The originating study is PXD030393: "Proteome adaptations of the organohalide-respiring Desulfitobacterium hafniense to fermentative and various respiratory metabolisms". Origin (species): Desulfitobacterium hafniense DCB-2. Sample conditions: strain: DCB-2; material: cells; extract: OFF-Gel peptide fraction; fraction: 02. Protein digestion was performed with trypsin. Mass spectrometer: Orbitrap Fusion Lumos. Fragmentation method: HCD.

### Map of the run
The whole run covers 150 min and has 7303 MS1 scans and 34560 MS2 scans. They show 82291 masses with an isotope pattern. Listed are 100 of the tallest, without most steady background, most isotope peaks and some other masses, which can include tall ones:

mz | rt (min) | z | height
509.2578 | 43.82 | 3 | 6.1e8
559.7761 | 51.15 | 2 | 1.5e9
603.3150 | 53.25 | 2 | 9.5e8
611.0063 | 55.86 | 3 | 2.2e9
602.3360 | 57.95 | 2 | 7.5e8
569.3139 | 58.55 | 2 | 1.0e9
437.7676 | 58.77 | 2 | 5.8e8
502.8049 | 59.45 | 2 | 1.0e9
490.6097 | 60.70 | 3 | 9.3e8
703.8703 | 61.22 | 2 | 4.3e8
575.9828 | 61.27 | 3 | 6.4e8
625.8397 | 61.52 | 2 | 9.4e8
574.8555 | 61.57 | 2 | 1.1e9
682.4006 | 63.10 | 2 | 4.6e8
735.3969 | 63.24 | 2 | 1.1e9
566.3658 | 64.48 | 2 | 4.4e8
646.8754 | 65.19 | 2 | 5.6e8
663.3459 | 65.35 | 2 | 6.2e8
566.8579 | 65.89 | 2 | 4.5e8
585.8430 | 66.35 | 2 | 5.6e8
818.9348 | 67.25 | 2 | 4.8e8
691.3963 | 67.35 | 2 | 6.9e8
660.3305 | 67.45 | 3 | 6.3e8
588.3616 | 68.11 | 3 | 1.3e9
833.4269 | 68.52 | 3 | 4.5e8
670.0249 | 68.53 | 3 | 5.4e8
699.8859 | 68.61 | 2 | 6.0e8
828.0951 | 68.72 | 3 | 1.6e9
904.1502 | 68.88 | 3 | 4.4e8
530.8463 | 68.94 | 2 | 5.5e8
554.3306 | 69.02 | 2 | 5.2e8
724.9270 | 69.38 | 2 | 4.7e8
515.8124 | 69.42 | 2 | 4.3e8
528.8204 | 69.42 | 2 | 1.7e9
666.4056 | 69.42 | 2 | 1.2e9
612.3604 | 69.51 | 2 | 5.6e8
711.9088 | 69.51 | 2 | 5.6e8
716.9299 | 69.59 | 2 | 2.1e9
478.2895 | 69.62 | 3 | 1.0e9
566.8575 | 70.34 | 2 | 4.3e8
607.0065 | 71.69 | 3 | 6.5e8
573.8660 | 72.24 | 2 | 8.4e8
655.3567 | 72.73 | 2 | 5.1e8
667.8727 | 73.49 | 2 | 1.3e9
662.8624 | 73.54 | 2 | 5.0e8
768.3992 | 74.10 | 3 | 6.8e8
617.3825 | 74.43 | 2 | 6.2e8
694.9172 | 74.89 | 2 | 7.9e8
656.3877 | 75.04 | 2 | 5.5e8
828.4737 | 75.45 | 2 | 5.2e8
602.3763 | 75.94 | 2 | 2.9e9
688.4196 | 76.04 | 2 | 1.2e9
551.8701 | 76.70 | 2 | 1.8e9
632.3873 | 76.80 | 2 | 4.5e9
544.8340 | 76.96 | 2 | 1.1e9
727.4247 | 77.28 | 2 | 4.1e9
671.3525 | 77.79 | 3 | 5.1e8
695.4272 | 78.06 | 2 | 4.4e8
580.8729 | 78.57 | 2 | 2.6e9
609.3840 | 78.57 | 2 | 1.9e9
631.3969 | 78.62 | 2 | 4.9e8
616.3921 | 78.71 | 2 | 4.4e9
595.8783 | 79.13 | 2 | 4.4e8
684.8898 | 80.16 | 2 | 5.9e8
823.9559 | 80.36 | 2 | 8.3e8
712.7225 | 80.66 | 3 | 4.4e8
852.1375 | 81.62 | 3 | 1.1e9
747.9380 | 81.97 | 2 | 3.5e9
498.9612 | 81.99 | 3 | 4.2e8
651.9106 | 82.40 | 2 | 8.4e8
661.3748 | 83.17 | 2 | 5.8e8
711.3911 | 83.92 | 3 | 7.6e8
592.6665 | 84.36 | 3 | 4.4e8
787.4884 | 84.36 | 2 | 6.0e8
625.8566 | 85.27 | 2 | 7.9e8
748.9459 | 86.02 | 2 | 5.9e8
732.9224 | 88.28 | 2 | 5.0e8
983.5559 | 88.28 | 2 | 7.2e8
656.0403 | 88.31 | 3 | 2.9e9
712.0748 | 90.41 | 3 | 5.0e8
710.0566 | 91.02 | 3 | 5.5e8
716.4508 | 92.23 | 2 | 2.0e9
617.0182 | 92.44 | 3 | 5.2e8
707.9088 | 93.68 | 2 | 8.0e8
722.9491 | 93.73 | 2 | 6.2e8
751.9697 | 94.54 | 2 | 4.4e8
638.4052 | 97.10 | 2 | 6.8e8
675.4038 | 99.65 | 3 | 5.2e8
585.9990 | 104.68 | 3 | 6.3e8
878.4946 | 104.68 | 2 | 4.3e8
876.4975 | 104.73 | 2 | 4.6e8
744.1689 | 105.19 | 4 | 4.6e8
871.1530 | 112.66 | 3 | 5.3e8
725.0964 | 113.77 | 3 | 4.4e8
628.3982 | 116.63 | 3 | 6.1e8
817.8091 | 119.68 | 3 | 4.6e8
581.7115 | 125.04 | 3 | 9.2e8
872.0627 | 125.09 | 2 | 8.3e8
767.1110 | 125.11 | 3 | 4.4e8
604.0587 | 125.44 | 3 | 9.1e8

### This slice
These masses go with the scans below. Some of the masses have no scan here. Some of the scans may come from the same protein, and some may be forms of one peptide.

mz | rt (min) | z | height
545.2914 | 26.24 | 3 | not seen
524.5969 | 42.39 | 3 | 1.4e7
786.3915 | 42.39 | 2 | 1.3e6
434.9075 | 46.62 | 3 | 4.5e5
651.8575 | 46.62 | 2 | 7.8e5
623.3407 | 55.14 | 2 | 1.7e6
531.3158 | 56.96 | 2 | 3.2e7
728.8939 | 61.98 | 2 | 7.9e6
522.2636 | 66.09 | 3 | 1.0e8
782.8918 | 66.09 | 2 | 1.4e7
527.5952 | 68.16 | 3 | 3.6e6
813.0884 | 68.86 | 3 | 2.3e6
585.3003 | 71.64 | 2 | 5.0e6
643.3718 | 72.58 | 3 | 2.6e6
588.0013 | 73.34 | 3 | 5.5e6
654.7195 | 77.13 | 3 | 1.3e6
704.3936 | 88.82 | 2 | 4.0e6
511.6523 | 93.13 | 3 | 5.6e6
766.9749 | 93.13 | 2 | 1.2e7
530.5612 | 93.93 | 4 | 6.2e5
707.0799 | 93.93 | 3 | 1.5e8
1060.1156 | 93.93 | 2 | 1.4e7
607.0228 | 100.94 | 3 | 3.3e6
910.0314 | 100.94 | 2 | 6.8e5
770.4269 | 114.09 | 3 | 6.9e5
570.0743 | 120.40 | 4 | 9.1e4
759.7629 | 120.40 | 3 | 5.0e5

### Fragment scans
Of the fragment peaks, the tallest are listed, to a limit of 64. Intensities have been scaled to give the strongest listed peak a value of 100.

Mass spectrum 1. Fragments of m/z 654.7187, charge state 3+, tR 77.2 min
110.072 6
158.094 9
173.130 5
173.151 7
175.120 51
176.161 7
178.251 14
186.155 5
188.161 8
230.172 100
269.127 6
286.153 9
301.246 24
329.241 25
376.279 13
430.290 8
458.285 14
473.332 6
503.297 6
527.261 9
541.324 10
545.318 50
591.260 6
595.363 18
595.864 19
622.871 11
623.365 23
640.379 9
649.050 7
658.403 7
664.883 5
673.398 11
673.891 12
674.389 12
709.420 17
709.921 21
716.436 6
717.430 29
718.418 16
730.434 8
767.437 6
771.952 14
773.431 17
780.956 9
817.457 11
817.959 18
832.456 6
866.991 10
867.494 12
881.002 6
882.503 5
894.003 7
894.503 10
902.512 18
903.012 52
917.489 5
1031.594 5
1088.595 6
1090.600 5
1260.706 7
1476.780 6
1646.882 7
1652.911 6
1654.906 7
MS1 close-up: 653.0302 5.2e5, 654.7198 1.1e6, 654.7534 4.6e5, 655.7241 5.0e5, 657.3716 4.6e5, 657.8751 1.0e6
Putative IDs:
* (tmt)-VTDIN(deam)K(tmt)DTITVQR - very strong
Fragment annotation:
m/z 175.120: y1 +R
m/z 503.297: y4 +TVQ
m/z 717.430: y6 +TI
m/z 832.456: y7 +D
m/z 595.363: y8²⁺ +K(tmt)
m/z 709.420: y10²⁺ +IN(deam)
m/z 817.457: y12²⁺ +TD
m/z 329.241: b1 +(tmt)-V
m/z 430.290: b2 +T
m/z 545.318: b3 +D
m/z 658.403: b4 +I
m/z 773.431: b5 +N(deam)
m/z 623.365: b7²⁺ +K(tmt)D
m/z 673.891: b8²⁺ +T
m/z 730.434: b9²⁺ +I
m/z 780.956: b10²⁺ +T
m/z 158.094: y1-NH3
m/z 286.153: y2-NH3
m/z 664.883: b8-H2O²⁺
m/z 771.952: b10-H2O²⁺
m/z 301.246: a1
m/z 649.050: precursor-NH3³⁺
m/z 230.172: cleaved tag
m/z 595.864: y8²⁺ iso1
m/z 674.389: b8²⁺ iso1
m/z 709.921: y10²⁺ iso1
m/z 817.959: y12²⁺ iso1

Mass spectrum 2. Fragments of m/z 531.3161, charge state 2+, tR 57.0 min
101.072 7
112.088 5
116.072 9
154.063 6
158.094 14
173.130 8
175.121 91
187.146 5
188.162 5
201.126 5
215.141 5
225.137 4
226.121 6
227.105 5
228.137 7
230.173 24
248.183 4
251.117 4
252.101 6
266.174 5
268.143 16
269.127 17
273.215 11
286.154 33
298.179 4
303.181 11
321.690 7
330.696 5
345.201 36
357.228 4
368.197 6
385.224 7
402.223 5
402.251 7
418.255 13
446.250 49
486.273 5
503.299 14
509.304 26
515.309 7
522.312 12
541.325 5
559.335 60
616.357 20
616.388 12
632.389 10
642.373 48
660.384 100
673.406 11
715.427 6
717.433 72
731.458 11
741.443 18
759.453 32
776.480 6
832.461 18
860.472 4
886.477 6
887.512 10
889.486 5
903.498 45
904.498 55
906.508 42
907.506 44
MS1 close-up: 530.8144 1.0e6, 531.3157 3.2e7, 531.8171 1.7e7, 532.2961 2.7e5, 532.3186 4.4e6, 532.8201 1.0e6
Compared with scan 1, this peptide measures about 900.52 Da lighter. Recurring here: scan 1's y1, y4 and y6.
Putative IDs:
* (tmt)-DTITVQR - very strong
Fragment annotation:
m/z 175.121: y1 +R
m/z 303.181: y2 +Q
m/z 402.251: y3 +V
m/z 503.299: y4 +T
m/z 616.388: y5 +I
m/z 717.433: y6 +T
m/z 345.201: b1 +(tmt)-D
m/z 446.250: b2 +T
m/z 559.335: b3 +I
m/z 660.384: b4 +T
m/z 759.453: b5 +V
m/z 887.512: b6 +Q
m/z 158.094: y1-NH3
m/z 286.154: y2-NH3
m/z 385.224: y3-NH3
m/z 486.273: y4-NH3
m/z 541.325: b3-H2O
m/z 642.373: b4-H2O
m/z 741.443: b5-H2O
m/z 418.255: a2
m/z 632.389: a4
m/z 731.458: a5
m/z 522.312: precursor-H2O²⁺
m/z 173.130: internal TV-CO
m/z 187.146: internal TI-CO
m/z 201.126: internal TV
m/z 215.141: internal TI
m/z 228.137: internal VQ
m/z 101.072: immonium Q
m/z 112.088: immonium R-NH3
m/z 230.173: cleaved tag

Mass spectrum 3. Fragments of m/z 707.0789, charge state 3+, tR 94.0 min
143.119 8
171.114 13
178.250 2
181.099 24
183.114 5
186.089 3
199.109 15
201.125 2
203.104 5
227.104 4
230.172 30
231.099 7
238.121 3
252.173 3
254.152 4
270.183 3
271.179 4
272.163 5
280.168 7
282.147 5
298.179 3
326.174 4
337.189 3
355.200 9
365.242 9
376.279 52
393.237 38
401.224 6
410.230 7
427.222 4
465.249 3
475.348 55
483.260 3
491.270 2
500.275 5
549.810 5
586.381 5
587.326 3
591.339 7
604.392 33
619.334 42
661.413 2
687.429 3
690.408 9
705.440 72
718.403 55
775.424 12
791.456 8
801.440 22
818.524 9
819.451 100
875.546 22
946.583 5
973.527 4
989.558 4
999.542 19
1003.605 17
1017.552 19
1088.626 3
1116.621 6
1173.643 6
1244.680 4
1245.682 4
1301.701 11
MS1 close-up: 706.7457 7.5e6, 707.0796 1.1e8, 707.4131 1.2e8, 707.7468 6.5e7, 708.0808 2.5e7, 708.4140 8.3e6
Putative IDs:
* (tmt)-YPEVTPTVGAGITEVK(tmt) - very strong
Fragment annotation:
m/z 376.279: y1 +K(tmt)
m/z 475.348: y2 +V
m/z 604.392: y3 +E
m/z 705.440: y4 +T
m/z 818.524: y5 +I
m/z 875.546: y6 +G
m/z 946.583: y7 +A
m/z 1003.605: y8 +G
m/z 393.237: b1 +(tmt)-Y
m/z 619.334: b3 +PE
m/z 718.403: b4 +V
m/z 819.451: b5 +T
m/z 1017.552: b7 +PT
m/z 1116.621: b8 +V
m/z 1173.643: b9 +G
m/z 1244.680: b10 +A
m/z 1301.701: b11 +G
m/z 586.381: y3-H2O
m/z 687.429: y4-H2O
m/z 801.440: b5-H2O
m/z 999.542: b7-H2O
m/z 365.242: a1
m/z 591.339: a3
m/z 690.408: a4
m/z 791.456: a5
m/z 989.558: a7
m/z 1088.626: a8
m/z 143.119: internal GI-CO
m/z 171.114: internal GI
m/z 181.099: internal TP-H2O
m/z 183.114: internal VT-H2O
m/z 186.089: internal GAG
m/z 199.109: internal TP
m/z 201.125: internal VT
m/z 203.104: internal TE-CO
m/z 227.104: internal PE
m/z 231.099: internal TE
m/z 254.152: internal GIT-H2O
m/z 272.163: internal GIT
m/z 280.168: internal VTP-H2O
m/z 298.179: internal VTP
m/z 326.174: internal PEV
m/z 355.200: internal PTVG
m/z 427.222: internal PEVT
m/z 483.260: internal PTVGAG
m/z 230.172: cleaved tag
m/z 1245.682: b10 iso1

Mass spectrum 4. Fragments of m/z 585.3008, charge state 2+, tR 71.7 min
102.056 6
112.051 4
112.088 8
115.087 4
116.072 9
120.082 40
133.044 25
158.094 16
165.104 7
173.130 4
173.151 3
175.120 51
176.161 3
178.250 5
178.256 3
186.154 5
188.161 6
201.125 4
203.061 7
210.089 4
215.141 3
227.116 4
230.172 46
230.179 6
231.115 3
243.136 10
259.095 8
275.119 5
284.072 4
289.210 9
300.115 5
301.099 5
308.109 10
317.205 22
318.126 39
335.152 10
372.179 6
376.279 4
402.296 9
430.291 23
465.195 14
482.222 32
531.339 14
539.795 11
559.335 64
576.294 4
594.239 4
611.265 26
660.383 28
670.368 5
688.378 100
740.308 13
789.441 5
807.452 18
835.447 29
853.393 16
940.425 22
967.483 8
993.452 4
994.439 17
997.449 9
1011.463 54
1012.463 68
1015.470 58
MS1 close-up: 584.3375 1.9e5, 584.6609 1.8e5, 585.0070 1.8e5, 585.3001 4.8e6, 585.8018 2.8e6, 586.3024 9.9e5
Putative IDs:
* (tmt)-SLEEFC(cam)R - very strong
Fragment annotation:
m/z 175.120: y1 +R
m/z 335.152: y2 +C(cam)
m/z 482.222: y3 +F
m/z 611.265: y4 +E
m/z 740.308: y5 +E
m/z 853.393: y6 +L
m/z 317.205: b1 +(tmt)-S
m/z 430.291: b2 +L
m/z 559.335: b3 +E
m/z 688.378: b4 +E
m/z 835.447: b5 +F
m/z 158.094: y1-NH3
m/z 318.126: y2-NH3
m/z 465.195: y3-NH3
m/z 594.239: y4-NH3
m/z 670.368: b4-H2O
m/z 289.210: a1
m/z 402.296: a2
m/z 531.339: a3
m/z 660.383: a4
m/z 807.452: a5
m/z 576.294: precursor-H2O²⁺
m/z 215.141: internal LE-CO
m/z 243.136: internal LE
m/z 259.095: internal EE
m/z 308.109: internal FC(cam)
m/z 372.179: internal LEE
m/z 102.056: immonium E
m/z 112.088: immonium R-NH3
m/z 120.082: immonium F
m/z 133.044: immonium C(cam)
m/z 230.172: cleaved tag

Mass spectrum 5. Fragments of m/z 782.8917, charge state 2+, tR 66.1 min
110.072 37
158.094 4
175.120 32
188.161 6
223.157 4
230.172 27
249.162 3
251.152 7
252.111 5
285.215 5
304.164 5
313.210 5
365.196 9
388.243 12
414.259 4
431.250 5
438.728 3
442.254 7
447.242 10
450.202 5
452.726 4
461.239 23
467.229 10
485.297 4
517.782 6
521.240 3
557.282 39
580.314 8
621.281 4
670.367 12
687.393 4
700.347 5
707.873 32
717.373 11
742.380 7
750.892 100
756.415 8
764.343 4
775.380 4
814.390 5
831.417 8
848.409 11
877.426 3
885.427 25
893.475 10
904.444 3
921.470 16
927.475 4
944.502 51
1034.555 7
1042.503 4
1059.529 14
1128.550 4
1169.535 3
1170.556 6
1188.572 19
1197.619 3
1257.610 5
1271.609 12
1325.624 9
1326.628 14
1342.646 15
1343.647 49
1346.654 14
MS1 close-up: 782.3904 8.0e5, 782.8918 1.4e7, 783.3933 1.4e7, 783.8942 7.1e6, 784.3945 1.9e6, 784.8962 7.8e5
Putative IDs:
* (tmt)-M(ox)EDLNHLYER - very strong
Fragment annotation:
m/z 175.120: y1 +R
m/z 304.164: y2 +E
m/z 467.229: y3 +Y
m/z 580.314: y4 +L
m/z 717.373: y5 +H
m/z 831.417: y6 +N
m/z 944.502: y7 +L
m/z 1059.529: y8 +D
m/z 1188.572: y9 +E
m/z 621.281: b3 +(tmt)-M(ox)ED
m/z 848.409: b5 +LN
m/z 158.094: y1-NH3
m/z 450.202: y3-NH3
m/z 700.347: y5-NH3
m/z 814.390: y6-NH3
m/z 927.475: y7-NH3
m/z 1042.503: y8-NH3
m/z 1170.556: y9-H2O
m/z 442.254: b2-CH4SO
m/z 557.282: b3-CH4SO
m/z 670.367: b4-CH4SO
m/z 921.470: b6-CH4SO
m/z 1034.555: b7-CH4SO
m/z 1197.619: b8-CH4SO
m/z 750.892: precursor-CH4SO²⁺
m/z 365.196: internal LNH
m/z 110.072: immonium H
m/z 230.172: cleaved tag

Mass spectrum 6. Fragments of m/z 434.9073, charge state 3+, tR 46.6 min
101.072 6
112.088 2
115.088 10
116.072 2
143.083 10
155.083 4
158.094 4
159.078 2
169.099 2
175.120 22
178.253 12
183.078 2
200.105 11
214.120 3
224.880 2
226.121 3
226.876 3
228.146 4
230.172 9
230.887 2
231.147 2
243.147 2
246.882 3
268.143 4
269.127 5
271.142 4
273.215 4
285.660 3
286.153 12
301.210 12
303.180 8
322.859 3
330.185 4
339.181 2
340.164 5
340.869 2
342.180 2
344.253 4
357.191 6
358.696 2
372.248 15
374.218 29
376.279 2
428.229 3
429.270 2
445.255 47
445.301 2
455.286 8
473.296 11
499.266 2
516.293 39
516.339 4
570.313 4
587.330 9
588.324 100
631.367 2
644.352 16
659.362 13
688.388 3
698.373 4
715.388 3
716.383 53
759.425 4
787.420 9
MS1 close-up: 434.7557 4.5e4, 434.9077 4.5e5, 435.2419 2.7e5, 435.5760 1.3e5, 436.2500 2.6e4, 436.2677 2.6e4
Putative IDs:
* (tmt)-AATDAGAAAAQR - very strong
Fragment annotation:
m/z 175.120: y1 +R
m/z 303.180: y2 +Q
m/z 374.218: y3 +A
m/z 445.255: y4 +A
m/z 516.293: y5 +A
m/z 587.330: y6 +A
m/z 644.352: y7 +G
m/z 715.388: y8 +A
m/z 301.210: b1 +(tmt)-A
m/z 372.248: b2 +A
m/z 473.296: b3 +T
m/z 588.324: b4 +D
m/z 659.362: b5 +A
m/z 716.383: b6 +G
m/z 787.420: b7 +A
m/z 158.094: y1-NH3
m/z 286.153: y2-NH3
m/z 357.191: y3-NH3
m/z 428.229: y4-NH3
m/z 499.266: y5-NH3
m/z 455.286: b3-H2O
m/z 570.313: b4-H2O
m/z 698.373: b6-H2O
m/z 273.215: a1
m/z 344.253: a2
m/z 445.301: a3
m/z 631.367: a5
m/z 688.388: a6
m/z 759.425: a7
m/z 115.088: internal AA-CO
m/z 143.083: internal AA
m/z 200.105: internal AQ
m/z 214.120: internal AAA
m/z 271.142: internal AAQ
m/z 342.180: internal AAAQ
m/z 101.072: immonium Q
m/z 112.088: immonium R-NH3
m/z 230.172: cleaved tag

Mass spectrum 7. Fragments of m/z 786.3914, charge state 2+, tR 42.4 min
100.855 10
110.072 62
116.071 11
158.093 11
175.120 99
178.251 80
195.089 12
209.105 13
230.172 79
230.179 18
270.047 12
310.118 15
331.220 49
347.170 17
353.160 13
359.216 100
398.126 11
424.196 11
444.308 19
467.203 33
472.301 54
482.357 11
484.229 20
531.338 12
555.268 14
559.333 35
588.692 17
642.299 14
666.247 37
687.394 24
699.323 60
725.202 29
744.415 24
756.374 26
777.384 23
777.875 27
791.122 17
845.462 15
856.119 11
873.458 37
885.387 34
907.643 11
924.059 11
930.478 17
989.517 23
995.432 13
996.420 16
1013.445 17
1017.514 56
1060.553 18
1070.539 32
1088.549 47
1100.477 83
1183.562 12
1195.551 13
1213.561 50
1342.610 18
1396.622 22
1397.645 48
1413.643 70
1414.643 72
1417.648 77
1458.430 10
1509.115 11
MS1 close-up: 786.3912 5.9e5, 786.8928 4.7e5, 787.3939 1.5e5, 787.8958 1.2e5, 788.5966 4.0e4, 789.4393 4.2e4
Putative IDs:
* (tmt)-ELSQGEGSAHGDR - very strong
Fragment annotation:
m/z 175.120: y1 +R
m/z 347.170: y3 +GD
m/z 484.229: y4 +H
m/z 555.268: y5 +A
m/z 642.299: y6 +S
m/z 699.323: y7 +G
m/z 885.387: y9 +GE
m/z 1013.445: y10 +Q
m/z 1100.477: y11 +S
m/z 1213.561: y12 +L
m/z 359.216: b1 +(tmt)-E
m/z 472.301: b2 +L
m/z 559.333: b3 +S
m/z 687.394: b4 +Q
m/z 744.415: b5 +G
m/z 873.458: b6 +E
m/z 930.478: b7 +G
m/z 1017.514: b8 +S
m/z 1088.549: b9 +A
m/z 158.093: y1-NH3
m/z 467.203: y4-NH3
m/z 995.432: y10-H2O
m/z 996.420: y10-NH3
m/z 1195.551: y12-H2O
m/z 1070.539: b9-H2O
m/z 331.220: a1
m/z 444.308: a2
m/z 531.338: a3
m/z 845.462: a6
m/z 989.517: a8
m/z 1060.553: a9
m/z 777.384: precursor-H2O²⁺
m/z 777.875: precursor-NH3²⁺
m/z 195.089: internal HG
m/z 209.105: internal AH
m/z 310.118: internal HGD
m/z 353.160: internal GSAH
m/z 110.072: immonium H
m/z 230.172: cleaved tag

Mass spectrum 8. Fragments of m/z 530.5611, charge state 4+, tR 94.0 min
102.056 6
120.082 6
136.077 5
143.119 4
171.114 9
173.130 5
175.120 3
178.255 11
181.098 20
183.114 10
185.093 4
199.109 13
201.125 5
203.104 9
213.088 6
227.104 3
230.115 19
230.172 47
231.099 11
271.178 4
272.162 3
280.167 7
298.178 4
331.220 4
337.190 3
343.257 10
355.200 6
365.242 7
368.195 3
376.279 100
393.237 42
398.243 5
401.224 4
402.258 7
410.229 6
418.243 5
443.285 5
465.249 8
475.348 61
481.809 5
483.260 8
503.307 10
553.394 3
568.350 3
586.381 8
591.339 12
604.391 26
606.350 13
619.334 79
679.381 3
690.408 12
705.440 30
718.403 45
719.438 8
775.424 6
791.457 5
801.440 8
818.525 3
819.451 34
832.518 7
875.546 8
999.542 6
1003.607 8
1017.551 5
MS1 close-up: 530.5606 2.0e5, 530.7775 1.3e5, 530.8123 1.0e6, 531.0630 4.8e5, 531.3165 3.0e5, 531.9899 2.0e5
Same neutral mass as scan 3, at another charge and at about the same time. Shared peaks include scan 3's b7, y1, y2, y3, y4, y5, y6 and y8.
Putative IDs:
* (tmt)-YPEVTPTVGAGITEVK(tmt) - very strong
Fragment annotation:
m/z 376.279: y1 +K(tmt)
m/z 475.348: y2 +V
m/z 604.391: y3 +E
m/z 705.440: y4 +T
m/z 818.525: y5 +I
m/z 875.546: y6 +G
m/z 1003.607: y8 +GA
m/z 393.237: b1 +(tmt)-Y
m/z 619.334: b3 +PE
m/z 718.403: b4 +V
m/z 819.451: b5 +T
m/z 1017.551: b7 +PT
m/z 586.381: y3-H2O
m/z 801.440: b5-H2O
m/z 999.542: b7-H2O
m/z 365.242: a1
m/z 591.339: a3
m/z 690.408: a4
m/z 791.457: a5
m/z 143.119: internal GI-CO
m/z 171.114: internal GI
m/z 173.130: internal VT-CO
m/z 181.098: internal TP-H2O
m/z 183.114: internal VT-H2O
m/z 199.109: internal TP
m/z 201.125: internal VT
m/z 203.104: internal TE-CO
m/z 213.088: internal TE-H2O
m/z 227.104: internal PE
m/z 231.099: internal TE
m/z 272.162: internal GIT
m/z 280.167: internal VTP-H2O
m/z 298.178: internal VTP
m/z 355.200: internal PTVG
m/z 483.260: internal PTVGAG
m/z 102.056: immonium E
m/z 136.077: immonium Y
m/z 230.172: cleaved tag

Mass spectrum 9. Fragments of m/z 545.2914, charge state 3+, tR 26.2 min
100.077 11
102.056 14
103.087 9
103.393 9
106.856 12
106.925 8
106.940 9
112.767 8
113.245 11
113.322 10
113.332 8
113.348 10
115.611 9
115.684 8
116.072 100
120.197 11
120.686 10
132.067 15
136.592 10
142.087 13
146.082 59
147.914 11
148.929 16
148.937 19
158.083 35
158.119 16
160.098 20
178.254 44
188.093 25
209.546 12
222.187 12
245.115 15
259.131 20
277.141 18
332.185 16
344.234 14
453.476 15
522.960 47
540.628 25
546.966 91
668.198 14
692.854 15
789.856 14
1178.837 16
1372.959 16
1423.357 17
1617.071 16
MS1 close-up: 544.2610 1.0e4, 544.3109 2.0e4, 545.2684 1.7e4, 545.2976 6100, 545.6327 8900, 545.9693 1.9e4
Putative IDs: no confident match

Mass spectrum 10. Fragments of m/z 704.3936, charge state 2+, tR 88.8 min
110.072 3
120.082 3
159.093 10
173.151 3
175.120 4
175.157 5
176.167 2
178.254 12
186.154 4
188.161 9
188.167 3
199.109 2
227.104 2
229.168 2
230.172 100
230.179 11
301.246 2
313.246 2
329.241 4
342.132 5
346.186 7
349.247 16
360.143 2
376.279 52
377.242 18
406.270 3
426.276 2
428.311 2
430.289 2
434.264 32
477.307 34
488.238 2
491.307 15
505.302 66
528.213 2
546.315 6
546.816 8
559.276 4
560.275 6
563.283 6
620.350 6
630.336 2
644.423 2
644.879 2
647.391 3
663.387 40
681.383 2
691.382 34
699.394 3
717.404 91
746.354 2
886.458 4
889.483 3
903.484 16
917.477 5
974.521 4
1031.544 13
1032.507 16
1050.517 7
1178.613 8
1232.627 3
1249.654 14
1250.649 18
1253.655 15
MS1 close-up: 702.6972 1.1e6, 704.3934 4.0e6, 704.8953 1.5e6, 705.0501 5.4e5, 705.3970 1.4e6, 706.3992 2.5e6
Putative IDs:
* (tmt)-FGAWPEDK(tmt) - very strong
Fragment annotation:
m/z 376.279: y1 +K(tmt)
m/z 491.307: y2 +D
m/z 620.350: y3 +E
m/z 717.404: y4 +P
m/z 903.484: y5 +W
m/z 974.521: y6 +A
m/z 1031.544: y7 +G
m/z 377.242: b1 +(tmt)-F
m/z 434.264: b2 +G
m/z 505.302: b3 +A
m/z 691.382: b4 +W
m/z 917.477: b6 +PE
m/z 1032.507: b7 +D
m/z 699.394: y4-H2O
m/z 886.458: y5-NH3
m/z 349.247: a1
m/z 406.270: a2
m/z 477.307: a3
m/z 663.387: a4
m/z 889.483: a6
m/z 199.109: internal PE-CO
m/z 227.104: internal PE
m/z 342.132: internal PED
m/z 528.213: internal WPED
m/z 120.082: immonium F
m/z 159.093: immonium W
m/z 230.172: cleaved tag

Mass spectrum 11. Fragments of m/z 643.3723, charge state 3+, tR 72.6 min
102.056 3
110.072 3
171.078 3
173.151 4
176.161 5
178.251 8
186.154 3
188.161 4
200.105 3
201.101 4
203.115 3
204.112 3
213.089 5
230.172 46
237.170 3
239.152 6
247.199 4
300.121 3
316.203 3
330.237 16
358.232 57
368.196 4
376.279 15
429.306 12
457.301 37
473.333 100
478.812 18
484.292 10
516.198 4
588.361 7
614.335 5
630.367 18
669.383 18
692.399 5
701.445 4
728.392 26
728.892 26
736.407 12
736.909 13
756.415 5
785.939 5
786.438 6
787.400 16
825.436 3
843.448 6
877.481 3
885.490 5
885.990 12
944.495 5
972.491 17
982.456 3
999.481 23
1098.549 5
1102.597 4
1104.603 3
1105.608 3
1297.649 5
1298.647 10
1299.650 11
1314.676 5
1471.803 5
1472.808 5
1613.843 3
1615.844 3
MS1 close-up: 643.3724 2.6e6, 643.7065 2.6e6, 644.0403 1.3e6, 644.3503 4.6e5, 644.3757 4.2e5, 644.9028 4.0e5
Putative IDs:
* (tmt)-QVPDSSEVRIDPK(tmt) - very strong
Fragment annotation:
m/z 376.279: y1 +K(tmt)
m/z 473.333: y2 +P
m/z 237.170: y2²⁺
m/z 588.361: y3 +D
m/z 701.445: y4 +I
m/z 478.812: y6²⁺ +VR
m/z 630.367: y9²⁺ +SSE
m/z 1471.803: y11 +PD
m/z 736.407: y11²⁺
m/z 785.939: y12²⁺ +V
m/z 358.232: b1 +(tmt)-Q
m/z 457.301: b2 +V
m/z 669.383: b4 +PD
m/z 756.415: b5 +S
m/z 843.448: b6 +S
m/z 972.491: b7 +E
m/z 614.335: b9²⁺ +VR
m/z 728.392: b11²⁺ +ID
m/z 825.436: b6-H2O
m/z 330.237: a1
m/z 429.306: a2
m/z 944.495: a7
m/z 213.089: internal PD
m/z 300.121: internal PDS
m/z 484.292: internal VRID
m/z 516.198: internal PDSSE
m/z 102.056: immonium E
m/z 230.172: cleaved tag
m/z 728.892: b11²⁺ iso1
m/z 736.909: y11²⁺ iso1
m/z 786.438: y12²⁺ iso1
m/z 1472.808: y11 iso1

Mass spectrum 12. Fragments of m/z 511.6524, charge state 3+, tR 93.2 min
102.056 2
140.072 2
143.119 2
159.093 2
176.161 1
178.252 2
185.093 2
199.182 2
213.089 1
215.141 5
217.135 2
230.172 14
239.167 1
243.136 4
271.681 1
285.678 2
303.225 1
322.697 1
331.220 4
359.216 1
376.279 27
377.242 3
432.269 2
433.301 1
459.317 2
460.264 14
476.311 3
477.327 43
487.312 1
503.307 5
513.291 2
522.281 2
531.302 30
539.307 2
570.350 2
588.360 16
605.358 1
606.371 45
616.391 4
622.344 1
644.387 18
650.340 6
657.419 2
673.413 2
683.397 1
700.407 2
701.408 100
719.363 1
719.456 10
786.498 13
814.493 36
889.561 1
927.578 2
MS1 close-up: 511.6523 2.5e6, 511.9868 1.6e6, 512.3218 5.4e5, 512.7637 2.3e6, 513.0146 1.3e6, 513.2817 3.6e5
Putative IDs:
* (tmt)-TEALGLIETK(tmt) - very strong
Fragment annotation:
m/z 376.279: y1 +K(tmt)
m/z 477.327: y2 +T
m/z 239.167: y2²⁺
m/z 606.371: y3 +E
m/z 719.456: y4 +I
m/z 889.561: y6 +GL
m/z 331.220: b1 +(tmt)-T
m/z 460.264: b2 +E
m/z 531.302: b3 +A
m/z 644.387: b4 +L
m/z 701.408: b5 +G
m/z 814.493: b6 +L
m/z 927.578: b7 +I
m/z 459.317: y2-H2O
m/z 588.360: y3-H2O
m/z 513.291: b3-H2O
m/z 683.397: b5-H2O
m/z 303.225: a1
m/z 432.269: a2
m/z 503.307: a3
m/z 616.391: a4
m/z 673.413: a5
m/z 786.498: a6
m/z 215.141: internal IE-CO
m/z 243.136: internal IE
m/z 102.056: immonium E
m/z 230.172: cleaved tag

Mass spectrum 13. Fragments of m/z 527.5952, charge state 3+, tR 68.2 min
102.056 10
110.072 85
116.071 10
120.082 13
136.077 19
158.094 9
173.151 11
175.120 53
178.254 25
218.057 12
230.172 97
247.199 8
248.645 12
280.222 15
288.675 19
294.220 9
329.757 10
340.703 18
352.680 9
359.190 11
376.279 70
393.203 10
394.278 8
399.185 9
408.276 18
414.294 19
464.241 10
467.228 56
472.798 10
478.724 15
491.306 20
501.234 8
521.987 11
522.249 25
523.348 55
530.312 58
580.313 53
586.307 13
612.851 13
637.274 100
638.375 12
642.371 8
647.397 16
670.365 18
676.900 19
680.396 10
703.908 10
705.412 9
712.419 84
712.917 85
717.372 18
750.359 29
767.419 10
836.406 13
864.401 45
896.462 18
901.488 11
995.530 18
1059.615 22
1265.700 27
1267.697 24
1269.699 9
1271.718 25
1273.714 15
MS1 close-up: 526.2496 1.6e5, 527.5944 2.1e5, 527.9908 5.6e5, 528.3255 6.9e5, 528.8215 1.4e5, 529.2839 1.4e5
Compared with scan 5, this peptide measures about 15.99 Da heavier. The peaks in common include scan 5's y1, y3, y4 and y5. Moved by the same mass: scan 5's b3 to 637.274, b5 to 864.401.
Putative IDs:
* (tmt)-M(diox)EDLNHLYER - strong
Fragment annotation:
m/z 175.120: y1 +R
m/z 467.228: y3 +YE
m/z 580.313: y4 +L
m/z 717.372: y5 +H
m/z 359.190: y5²⁺
m/z 393.203: b1 +(tmt)-M(diox)
m/z 522.249: b2 +E
m/z 637.274: b3 +D
m/z 750.359: b4 +L
m/z 864.401: b5 +N
m/z 501.234: b6²⁺ +H
m/z 158.094: y1-NH3
m/z 464.241: y7-NH3²⁺
m/z 836.406: a5
m/z 102.056: immonium E
m/z 110.072: immonium H
m/z 136.077: immonium Y
m/z 230.172: cleaved tag

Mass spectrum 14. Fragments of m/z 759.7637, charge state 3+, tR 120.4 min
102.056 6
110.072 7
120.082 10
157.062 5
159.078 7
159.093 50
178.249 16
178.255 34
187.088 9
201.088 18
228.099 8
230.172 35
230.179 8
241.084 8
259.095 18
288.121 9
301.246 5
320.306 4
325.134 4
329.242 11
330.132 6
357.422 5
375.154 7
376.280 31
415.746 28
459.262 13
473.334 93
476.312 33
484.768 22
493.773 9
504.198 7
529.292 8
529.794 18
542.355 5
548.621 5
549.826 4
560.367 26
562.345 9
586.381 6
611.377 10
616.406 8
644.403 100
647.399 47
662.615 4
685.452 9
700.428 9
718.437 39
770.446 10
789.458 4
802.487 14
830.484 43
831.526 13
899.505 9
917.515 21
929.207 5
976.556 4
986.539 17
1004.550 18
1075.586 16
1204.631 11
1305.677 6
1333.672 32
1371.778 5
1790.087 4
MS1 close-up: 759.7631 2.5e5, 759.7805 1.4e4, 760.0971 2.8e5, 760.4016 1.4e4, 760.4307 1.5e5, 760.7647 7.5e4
Putative IDs:
* (tmt)-VFPAWSSAEEILASSPK(tmt) - very strong
Fragment annotation:
m/z 376.280: y1 +K(tmt)
m/z 473.334: y2 +P
m/z 560.367: y3 +S
m/z 647.399: y4 +S
m/z 718.437: y5 +A
m/z 831.526: y6 +L
m/z 329.242: b1 +(tmt)-V
m/z 476.312: b2 +F
m/z 644.403: b4 +PA
m/z 830.484: b5 +W
m/z 917.515: b6 +S
m/z 1004.550: b7 +S
m/z 1075.586: b8 +A
m/z 1204.631: b9 +E
m/z 1333.672: b10 +E
m/z 542.355: y3-H2O
m/z 700.428: y5-H2O
m/z 899.505: b6-H2O
m/z 986.539: b7-H2O
m/z 301.246: a1
m/z 616.406: a4
m/z 802.487: a5
m/z 976.556: a7
m/z 1305.677: a10
m/z 159.078: internal SA
m/z 201.088: internal AE
m/z 241.084: internal EE-H2O
m/z 259.095: internal EE
m/z 288.121: internal SAE
m/z 330.132: internal AEE
m/z 375.154: internal SSAE
m/z 102.056: immonium E
m/z 120.082: immonium F
m/z 159.093: immonium W
m/z 230.172: cleaved tag

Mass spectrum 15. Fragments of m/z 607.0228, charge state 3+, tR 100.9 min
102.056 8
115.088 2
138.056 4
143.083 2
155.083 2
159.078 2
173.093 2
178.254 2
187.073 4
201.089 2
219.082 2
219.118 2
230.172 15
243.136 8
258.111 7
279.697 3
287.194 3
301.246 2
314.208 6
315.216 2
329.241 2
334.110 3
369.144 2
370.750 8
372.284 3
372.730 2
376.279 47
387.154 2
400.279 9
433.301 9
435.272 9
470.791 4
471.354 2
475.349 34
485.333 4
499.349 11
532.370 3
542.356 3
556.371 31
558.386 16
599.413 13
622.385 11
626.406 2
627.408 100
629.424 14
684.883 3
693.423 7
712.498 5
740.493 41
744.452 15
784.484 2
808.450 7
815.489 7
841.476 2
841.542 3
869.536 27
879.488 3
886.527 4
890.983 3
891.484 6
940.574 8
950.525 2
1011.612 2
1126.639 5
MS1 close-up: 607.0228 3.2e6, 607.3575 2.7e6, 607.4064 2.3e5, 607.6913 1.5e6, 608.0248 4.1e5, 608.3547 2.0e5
Putative IDs:
* (tmt)-GLVGAIEAADAM(ox)VK(tmt) - very strong
Fragment annotation:
m/z 376.279: y1 +K(tmt)
m/z 475.349: y2 +V
m/z 622.385: y3 +M(ox)
m/z 693.423: y4 +A
m/z 808.450: y5 +D
m/z 879.488: y6 +A
m/z 950.525: y7 +A
m/z 287.194: b1 +(tmt)-G
m/z 400.279: b2 +L
m/z 499.349: b3 +V
m/z 556.371: b4 +G
m/z 627.408: b5 +A
m/z 740.493: b6 +I
m/z 869.536: b7 +E
m/z 940.574: b8 +A
m/z 1011.612: b9 +A
m/z 1126.639: b10 +D
m/z 558.386: y3-CH4SO
m/z 629.424: y4-CH4SO
m/z 744.452: y5-CH4SO
m/z 815.489: y6-CH4SO
m/z 886.527: y7-CH4SO
m/z 372.284: a2
m/z 471.354: a3
m/z 599.413: a5
m/z 712.498: a6
m/z 841.542: a7
m/z 115.088: internal AA-CO
m/z 143.083: internal AA
m/z 159.078: internal AD-CO
m/z 173.093: internal EA-CO
m/z 187.073: internal AD
m/z 201.089: internal EA
m/z 219.082: internal AM(ox)
m/z 243.136: internal IE
m/z 258.111: internal AAD
m/z 334.110: internal DAM(ox)
m/z 387.154: internal EAAD
m/z 102.056: immonium E
m/z 230.172: cleaved tag

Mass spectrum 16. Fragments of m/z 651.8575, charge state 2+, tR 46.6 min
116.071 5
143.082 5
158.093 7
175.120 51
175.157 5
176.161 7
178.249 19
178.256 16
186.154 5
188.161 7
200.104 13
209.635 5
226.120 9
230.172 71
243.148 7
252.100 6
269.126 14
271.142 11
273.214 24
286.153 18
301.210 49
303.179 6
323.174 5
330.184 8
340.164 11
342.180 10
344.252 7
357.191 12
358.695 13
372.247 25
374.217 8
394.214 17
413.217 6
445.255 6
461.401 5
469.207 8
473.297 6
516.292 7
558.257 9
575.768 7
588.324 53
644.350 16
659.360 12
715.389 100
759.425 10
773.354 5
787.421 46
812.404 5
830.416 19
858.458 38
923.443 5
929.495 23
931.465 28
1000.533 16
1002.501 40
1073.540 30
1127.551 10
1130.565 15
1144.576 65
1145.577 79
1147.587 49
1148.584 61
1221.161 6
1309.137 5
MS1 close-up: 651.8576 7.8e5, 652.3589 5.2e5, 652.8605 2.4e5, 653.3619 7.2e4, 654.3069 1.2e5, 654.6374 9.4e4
The same neutral mass as scan 6, in a different charge state and at about the same time. The peaks in common include scan 6's b7, y1, y2, y3, y4, y5, y7 and y8.
Putative IDs:
* (tmt)-AATDAGAAAAQR - very strong
Fragment annotation:
m/z 175.120: y1 +R
m/z 303.179: y2 +Q
m/z 374.217: y3 +A
m/z 445.255: y4 +A
m/z 516.292: y5 +A
m/z 644.350: y7 +GA
m/z 715.389: y8 +A
m/z 830.416: y9 +D
m/z 931.465: y10 +T
m/z 1002.501: y11 +A
m/z 301.210: b1 +(tmt)-A
m/z 372.247: b2 +A
m/z 473.297: b3 +T
m/z 588.324: b4 +D
m/z 659.360: b5 +A
m/z 787.421: b7 +GA
m/z 858.458: b8 +A
m/z 929.495: b9 +A
m/z 1000.533: b10 +A
m/z 158.093: y1-NH3
m/z 286.153: y2-NH3
m/z 357.191: y3-NH3
m/z 812.404: y9-H2O
m/z 273.214: a1
m/z 344.252: a2
m/z 759.425: a7
m/z 143.082: internal AA
m/z 200.104: internal AQ
m/z 271.142: internal AAQ
m/z 342.180: internal AAAQ
m/z 230.172: cleaved tag

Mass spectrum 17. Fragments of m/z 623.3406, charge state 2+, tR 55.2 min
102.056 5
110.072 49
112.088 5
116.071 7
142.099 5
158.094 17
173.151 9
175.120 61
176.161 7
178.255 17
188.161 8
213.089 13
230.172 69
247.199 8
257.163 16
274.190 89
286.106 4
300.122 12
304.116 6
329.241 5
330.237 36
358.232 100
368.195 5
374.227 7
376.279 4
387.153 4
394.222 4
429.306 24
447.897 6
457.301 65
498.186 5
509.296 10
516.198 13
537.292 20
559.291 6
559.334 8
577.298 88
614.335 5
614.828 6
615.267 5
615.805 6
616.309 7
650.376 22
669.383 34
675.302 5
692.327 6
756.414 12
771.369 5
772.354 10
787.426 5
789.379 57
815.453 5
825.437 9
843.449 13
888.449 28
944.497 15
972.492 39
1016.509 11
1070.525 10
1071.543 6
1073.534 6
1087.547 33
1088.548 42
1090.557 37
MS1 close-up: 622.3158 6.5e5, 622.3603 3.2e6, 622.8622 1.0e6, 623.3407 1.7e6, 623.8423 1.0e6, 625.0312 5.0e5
Against scan 11, this peptide measures about 682.43 Da lighter. Shared peaks include scan 11's b1, b2, b4, b5, b6 and b7. Moved by the same mass: scan 11's y11 to 789.379 (y7 here).
Putative IDs:
* (tmt)-QVPDSSEVR - very strong
Fragment annotation:
m/z 175.120: y1 +R
m/z 274.190: y2 +V
m/z 577.298: y5 +SSE
m/z 692.327: y6 +D
m/z 789.379: y7 +P
m/z 888.449: y8 +V
m/z 358.232: b1 +(tmt)-Q
m/z 457.301: b2 +V
m/z 669.383: b4 +PD
m/z 756.414: b5 +S
m/z 843.449: b6 +S
m/z 972.492: b7 +E
m/z 158.094: y1-NH3
m/z 257.163: y2-NH3
m/z 559.291: y5-H2O
m/z 675.302: y6-NH3
m/z 771.369: y7-H2O
m/z 772.354: y7-NH3
m/z 825.437: b6-H2O
m/z 330.237: a1
m/z 429.306: a2
m/z 815.453: a6
m/z 944.497: a7
m/z 614.335: precursor-H2O²⁺
m/z 614.828: precursor-NH3²⁺
m/z 213.089: internal PD
m/z 286.106: internal SSE-H2O
m/z 300.122: internal PDS
m/z 304.116: internal SSE
m/z 387.153: internal PDSS
m/z 516.198: internal PDSSE
m/z 615.267: internal PDSSEV
m/z 102.056: immonium E
m/z 112.088: immonium R-NH3
m/z 230.172: cleaved tag

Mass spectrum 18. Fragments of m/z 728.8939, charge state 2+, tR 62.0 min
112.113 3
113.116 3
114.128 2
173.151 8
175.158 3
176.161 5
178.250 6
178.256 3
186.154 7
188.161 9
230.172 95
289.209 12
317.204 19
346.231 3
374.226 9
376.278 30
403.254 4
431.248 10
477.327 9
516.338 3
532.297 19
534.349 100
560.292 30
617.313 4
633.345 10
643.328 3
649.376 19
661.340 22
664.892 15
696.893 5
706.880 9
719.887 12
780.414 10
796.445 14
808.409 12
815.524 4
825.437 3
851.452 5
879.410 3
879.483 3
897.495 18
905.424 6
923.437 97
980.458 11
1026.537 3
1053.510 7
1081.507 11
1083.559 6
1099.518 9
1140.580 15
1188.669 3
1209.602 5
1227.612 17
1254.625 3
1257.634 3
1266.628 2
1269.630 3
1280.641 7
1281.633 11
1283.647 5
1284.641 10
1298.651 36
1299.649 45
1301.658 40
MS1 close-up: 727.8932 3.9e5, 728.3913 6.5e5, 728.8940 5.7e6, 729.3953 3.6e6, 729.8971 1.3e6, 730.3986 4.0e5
Putative IDs:
* (tmt)-SGGETFDGTK(tmt) - very strong
Fragment annotation:
m/z 376.278: y1 +K(tmt)
m/z 477.327: y2 +T
m/z 534.349: y3 +G
m/z 649.376: y4 +D
m/z 796.445: y5 +F
m/z 897.495: y6 +T
m/z 1026.537: y7 +E
m/z 1083.559: y8 +G
m/z 1140.580: y9 +G
m/z 317.204: b1 +(tmt)-S
m/z 374.226: b2 +G
m/z 431.248: b3 +G
m/z 560.292: b4 +E
m/z 661.340: b5 +T
m/z 808.409: b6 +F
m/z 923.437: b7 +D
m/z 980.458: b8 +G
m/z 1081.507: b9 +T
m/z 516.338: y3-H2O
m/z 879.483: y6-H2O
m/z 643.328: b5-H2O
m/z 905.424: b7-H2O
m/z 289.209: a1
m/z 346.231: a2
m/z 403.254: a3
m/z 532.297: a4
m/z 633.345: a5
m/z 780.414: a6
m/z 1053.510: a9
m/z 719.887: precursor-H2O²⁺
m/z 230.172: cleaved tag

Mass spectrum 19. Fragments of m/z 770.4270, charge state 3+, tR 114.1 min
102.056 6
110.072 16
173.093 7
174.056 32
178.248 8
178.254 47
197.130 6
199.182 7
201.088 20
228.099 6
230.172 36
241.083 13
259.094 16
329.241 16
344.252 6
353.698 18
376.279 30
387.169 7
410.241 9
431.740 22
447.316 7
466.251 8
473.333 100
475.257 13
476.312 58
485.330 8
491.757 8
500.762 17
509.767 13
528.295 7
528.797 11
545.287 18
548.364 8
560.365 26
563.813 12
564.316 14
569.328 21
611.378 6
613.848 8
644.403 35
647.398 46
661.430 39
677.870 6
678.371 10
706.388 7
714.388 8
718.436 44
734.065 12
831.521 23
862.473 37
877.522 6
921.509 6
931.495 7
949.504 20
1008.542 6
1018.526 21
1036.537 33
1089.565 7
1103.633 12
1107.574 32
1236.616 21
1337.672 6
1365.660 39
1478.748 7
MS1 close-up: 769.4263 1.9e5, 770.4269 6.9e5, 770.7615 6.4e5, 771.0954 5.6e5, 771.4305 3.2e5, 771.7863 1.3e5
Against scan 14, this peptide measures about 31.99 Da heavier. Shared peaks include that scan's b2, b4, y1, y2, y3, y4, y5 and y6. Moved by the same mass: scan 14's b5 to 862.473, b6 to 949.504, b7 to 1036.537, b8 to 1107.574, b9 to 1236.616.
Putative IDs:
* (tmt)-VFPAW(diox)SSAEEILASSPK(tmt) - strong
Fragment annotation:
m/z 376.279: y1 +K(tmt)
m/z 473.333: y2 +P
m/z 560.365: y3 +S
m/z 647.398: y4 +S
m/z 718.436: y5 +A
m/z 831.521: y6 +L
m/z 329.241: b1 +(tmt)-V
m/z 476.312: b2 +F
m/z 644.403: b4 +PA
m/z 862.473: b5 +W(diox)
m/z 949.504: b6 +S
m/z 1036.537: b7 +S
m/z 1107.574: b8 +A
m/z 1236.616: b9 +E
m/z 1365.660: b10 +E
m/z 1478.748: b11 +I
m/z 931.495: b6-H2O
m/z 1018.526: b7-H2O
m/z 1089.565: b8-H2O
m/z 921.509: a6
m/z 1008.542: a7
m/z 1337.672: a10
m/z 173.093: internal AE-CO
m/z 201.088: internal AE
m/z 241.083: internal EE-H2O
m/z 259.094: internal EE
m/z 387.169: internal PAW(diox)
m/z 102.056: immonium E
m/z 230.172: cleaved tag

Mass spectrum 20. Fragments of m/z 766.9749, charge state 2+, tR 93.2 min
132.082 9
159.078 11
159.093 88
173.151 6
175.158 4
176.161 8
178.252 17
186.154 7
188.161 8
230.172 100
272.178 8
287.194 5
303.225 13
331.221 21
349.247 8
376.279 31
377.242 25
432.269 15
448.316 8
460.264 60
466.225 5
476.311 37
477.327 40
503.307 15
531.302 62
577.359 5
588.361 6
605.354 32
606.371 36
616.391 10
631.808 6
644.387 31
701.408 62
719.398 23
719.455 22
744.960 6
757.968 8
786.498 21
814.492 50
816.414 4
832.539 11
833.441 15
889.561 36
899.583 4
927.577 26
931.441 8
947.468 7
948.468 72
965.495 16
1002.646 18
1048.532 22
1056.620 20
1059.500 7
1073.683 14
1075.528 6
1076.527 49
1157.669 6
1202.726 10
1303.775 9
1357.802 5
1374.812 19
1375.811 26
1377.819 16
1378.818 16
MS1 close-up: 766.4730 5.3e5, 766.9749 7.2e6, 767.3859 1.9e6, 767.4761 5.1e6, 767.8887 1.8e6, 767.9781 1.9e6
The same neutral mass as scan 12, in a different charge state and at about the same time. Shared peaks include that scan's b5, b6, b7, y1, y2, y3, y4 and y6.
Putative IDs:
* (tmt)-TEALGLIETK(tmt) - very strong
Fragment annotation:
m/z 376.279: y1 +K(tmt)
m/z 477.327: y2 +T
m/z 606.371: y3 +E
m/z 719.455: y4 +I
m/z 832.539: y5 +L
m/z 889.561: y6 +G
m/z 1002.646: y7 +L
m/z 1073.683: y8 +A
m/z 1202.726: y9 +E
m/z 331.221: b1 +(tmt)-T
m/z 460.264: b2 +E
m/z 531.302: b3 +A
m/z 644.387: b4 +L
m/z 701.408: b5 +G
m/z 814.492: b6 +L
m/z 927.577: b7 +I
m/z 1056.620: b8 +E
m/z 1157.669: b9 +T
m/z 588.361: y3-H2O
m/z 303.225: a1
m/z 432.269: a2
m/z 503.307: a3
m/z 616.391: a4
m/z 786.498: a6
m/z 899.583: a7
m/z 757.968: precursor-H2O²⁺
m/z 230.172: cleaved tag

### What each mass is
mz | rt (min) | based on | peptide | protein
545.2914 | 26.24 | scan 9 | no label | -
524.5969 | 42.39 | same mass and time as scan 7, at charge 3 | (tmt)-ELSQGEGSAHGDR | carA
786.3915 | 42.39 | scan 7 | (tmt)-ELSQGEGSAHGDR | carA
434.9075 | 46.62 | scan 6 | (tmt)-AATDAGAAAAQR | Microcompartments protein (B8G0E8)
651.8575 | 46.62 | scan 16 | (tmt)-AATDAGAAAAQR | Microcompartments protein (B8G0E8)
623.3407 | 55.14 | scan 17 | (tmt)-QVPDSSEVR | Electron transfer flavoprotein small subunit (B8FX81)
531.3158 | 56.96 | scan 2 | (tmt)-DTITVQR | Electron transfer flavoprotein small subunit (B8FX81)
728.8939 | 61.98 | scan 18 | (tmt)-SGGETFDGTK(tmt) | Electron transfer flavoprotein small subunit (B8FX81)
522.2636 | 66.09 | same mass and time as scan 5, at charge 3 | (tmt)-M(ox)EDLNHLYER | LUD domain-containing protein (B8G046)
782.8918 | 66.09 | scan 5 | (tmt)-M(ox)EDLNHLYER | LUD domain-containing protein (B8G046)
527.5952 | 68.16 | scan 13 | (tmt)-M(diox)EDLNHLYER | LUD domain-containing protein (B8G046)
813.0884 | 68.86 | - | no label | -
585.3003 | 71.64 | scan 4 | (tmt)-SLEEFC(cam)R | carA
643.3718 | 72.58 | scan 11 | (tmt)-QVPDSSEVRIDPK(tmt) | Electron transfer flavoprotein small subunit (B8FX81)
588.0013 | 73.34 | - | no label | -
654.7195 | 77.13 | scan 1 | (tmt)-VTDIN(deam)K(tmt)DTITVQR | Electron transfer flavoprotein small subunit (B8FX81)
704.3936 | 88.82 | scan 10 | (tmt)-FGAWPEDK(tmt) | carA
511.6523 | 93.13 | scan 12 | (tmt)-TEALGLIETK(tmt) | Microcompartments protein (B8G0E8)
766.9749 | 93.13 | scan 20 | (tmt)-TEALGLIETK(tmt) | Microcompartments protein (B8G0E8)
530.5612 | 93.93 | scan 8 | (tmt)-YPEVTPTVGAGITEVK(tmt) | LUD domain-containing protein (B8G046)
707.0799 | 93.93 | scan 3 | (tmt)-YPEVTPTVGAGITEVK(tmt) | LUD domain-containing protein (B8G046)
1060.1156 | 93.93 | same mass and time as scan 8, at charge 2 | (tmt)-YPEVTPTVGAGITEVK(tmt) | LUD domain-containing protein (B8G046)
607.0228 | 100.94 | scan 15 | (tmt)-GLVGAIEAADAM(ox)VK(tmt) | Microcompartments protein (B8G0E8)
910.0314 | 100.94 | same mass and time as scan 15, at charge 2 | (tmt)-GLVGAIEAADAM(ox)VK(tmt) | Microcompartments protein (B8G0E8)
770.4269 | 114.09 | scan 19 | (tmt)-VFPAW(diox)SSAEEILASSPK(tmt) | carA
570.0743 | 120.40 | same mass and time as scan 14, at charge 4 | (tmt)-VFPAWSSAEEILASSPK(tmt) | carA
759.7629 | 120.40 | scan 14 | (tmt)-VFPAWSSAEEILASSPK(tmt) | carA

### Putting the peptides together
- Scans 1, 2, 11, 17 and 18: 5 peptides of Electron transfer flavoprotein small subunit (Dhaf_2776, B8FX81). These scans cover residues 9-21, 150-162 and 238-247 of its 277 residues.
- Scans 3, 5, 8 and 13: 2 peptides of LUD domain-containing protein (Dhaf_3084, B8G046). These scans cover residues 1-10 and 76-91 of its 191 residues.
- Scans 4, 7, 10, 14 and 19: 4 peptides of Carbamoyl phosphate synthase small chain (carA, B8FT11). These scans cover residues 17-24, 87-106 and 205-221 of its 367 residues.
- Scans 6, 12, 15, 16 and 20: 3 peptides of Microcompartments protein (Dhaf_4890, B8G0E8). These scans cover residues 4-27 and 57-68 of its 95 residues.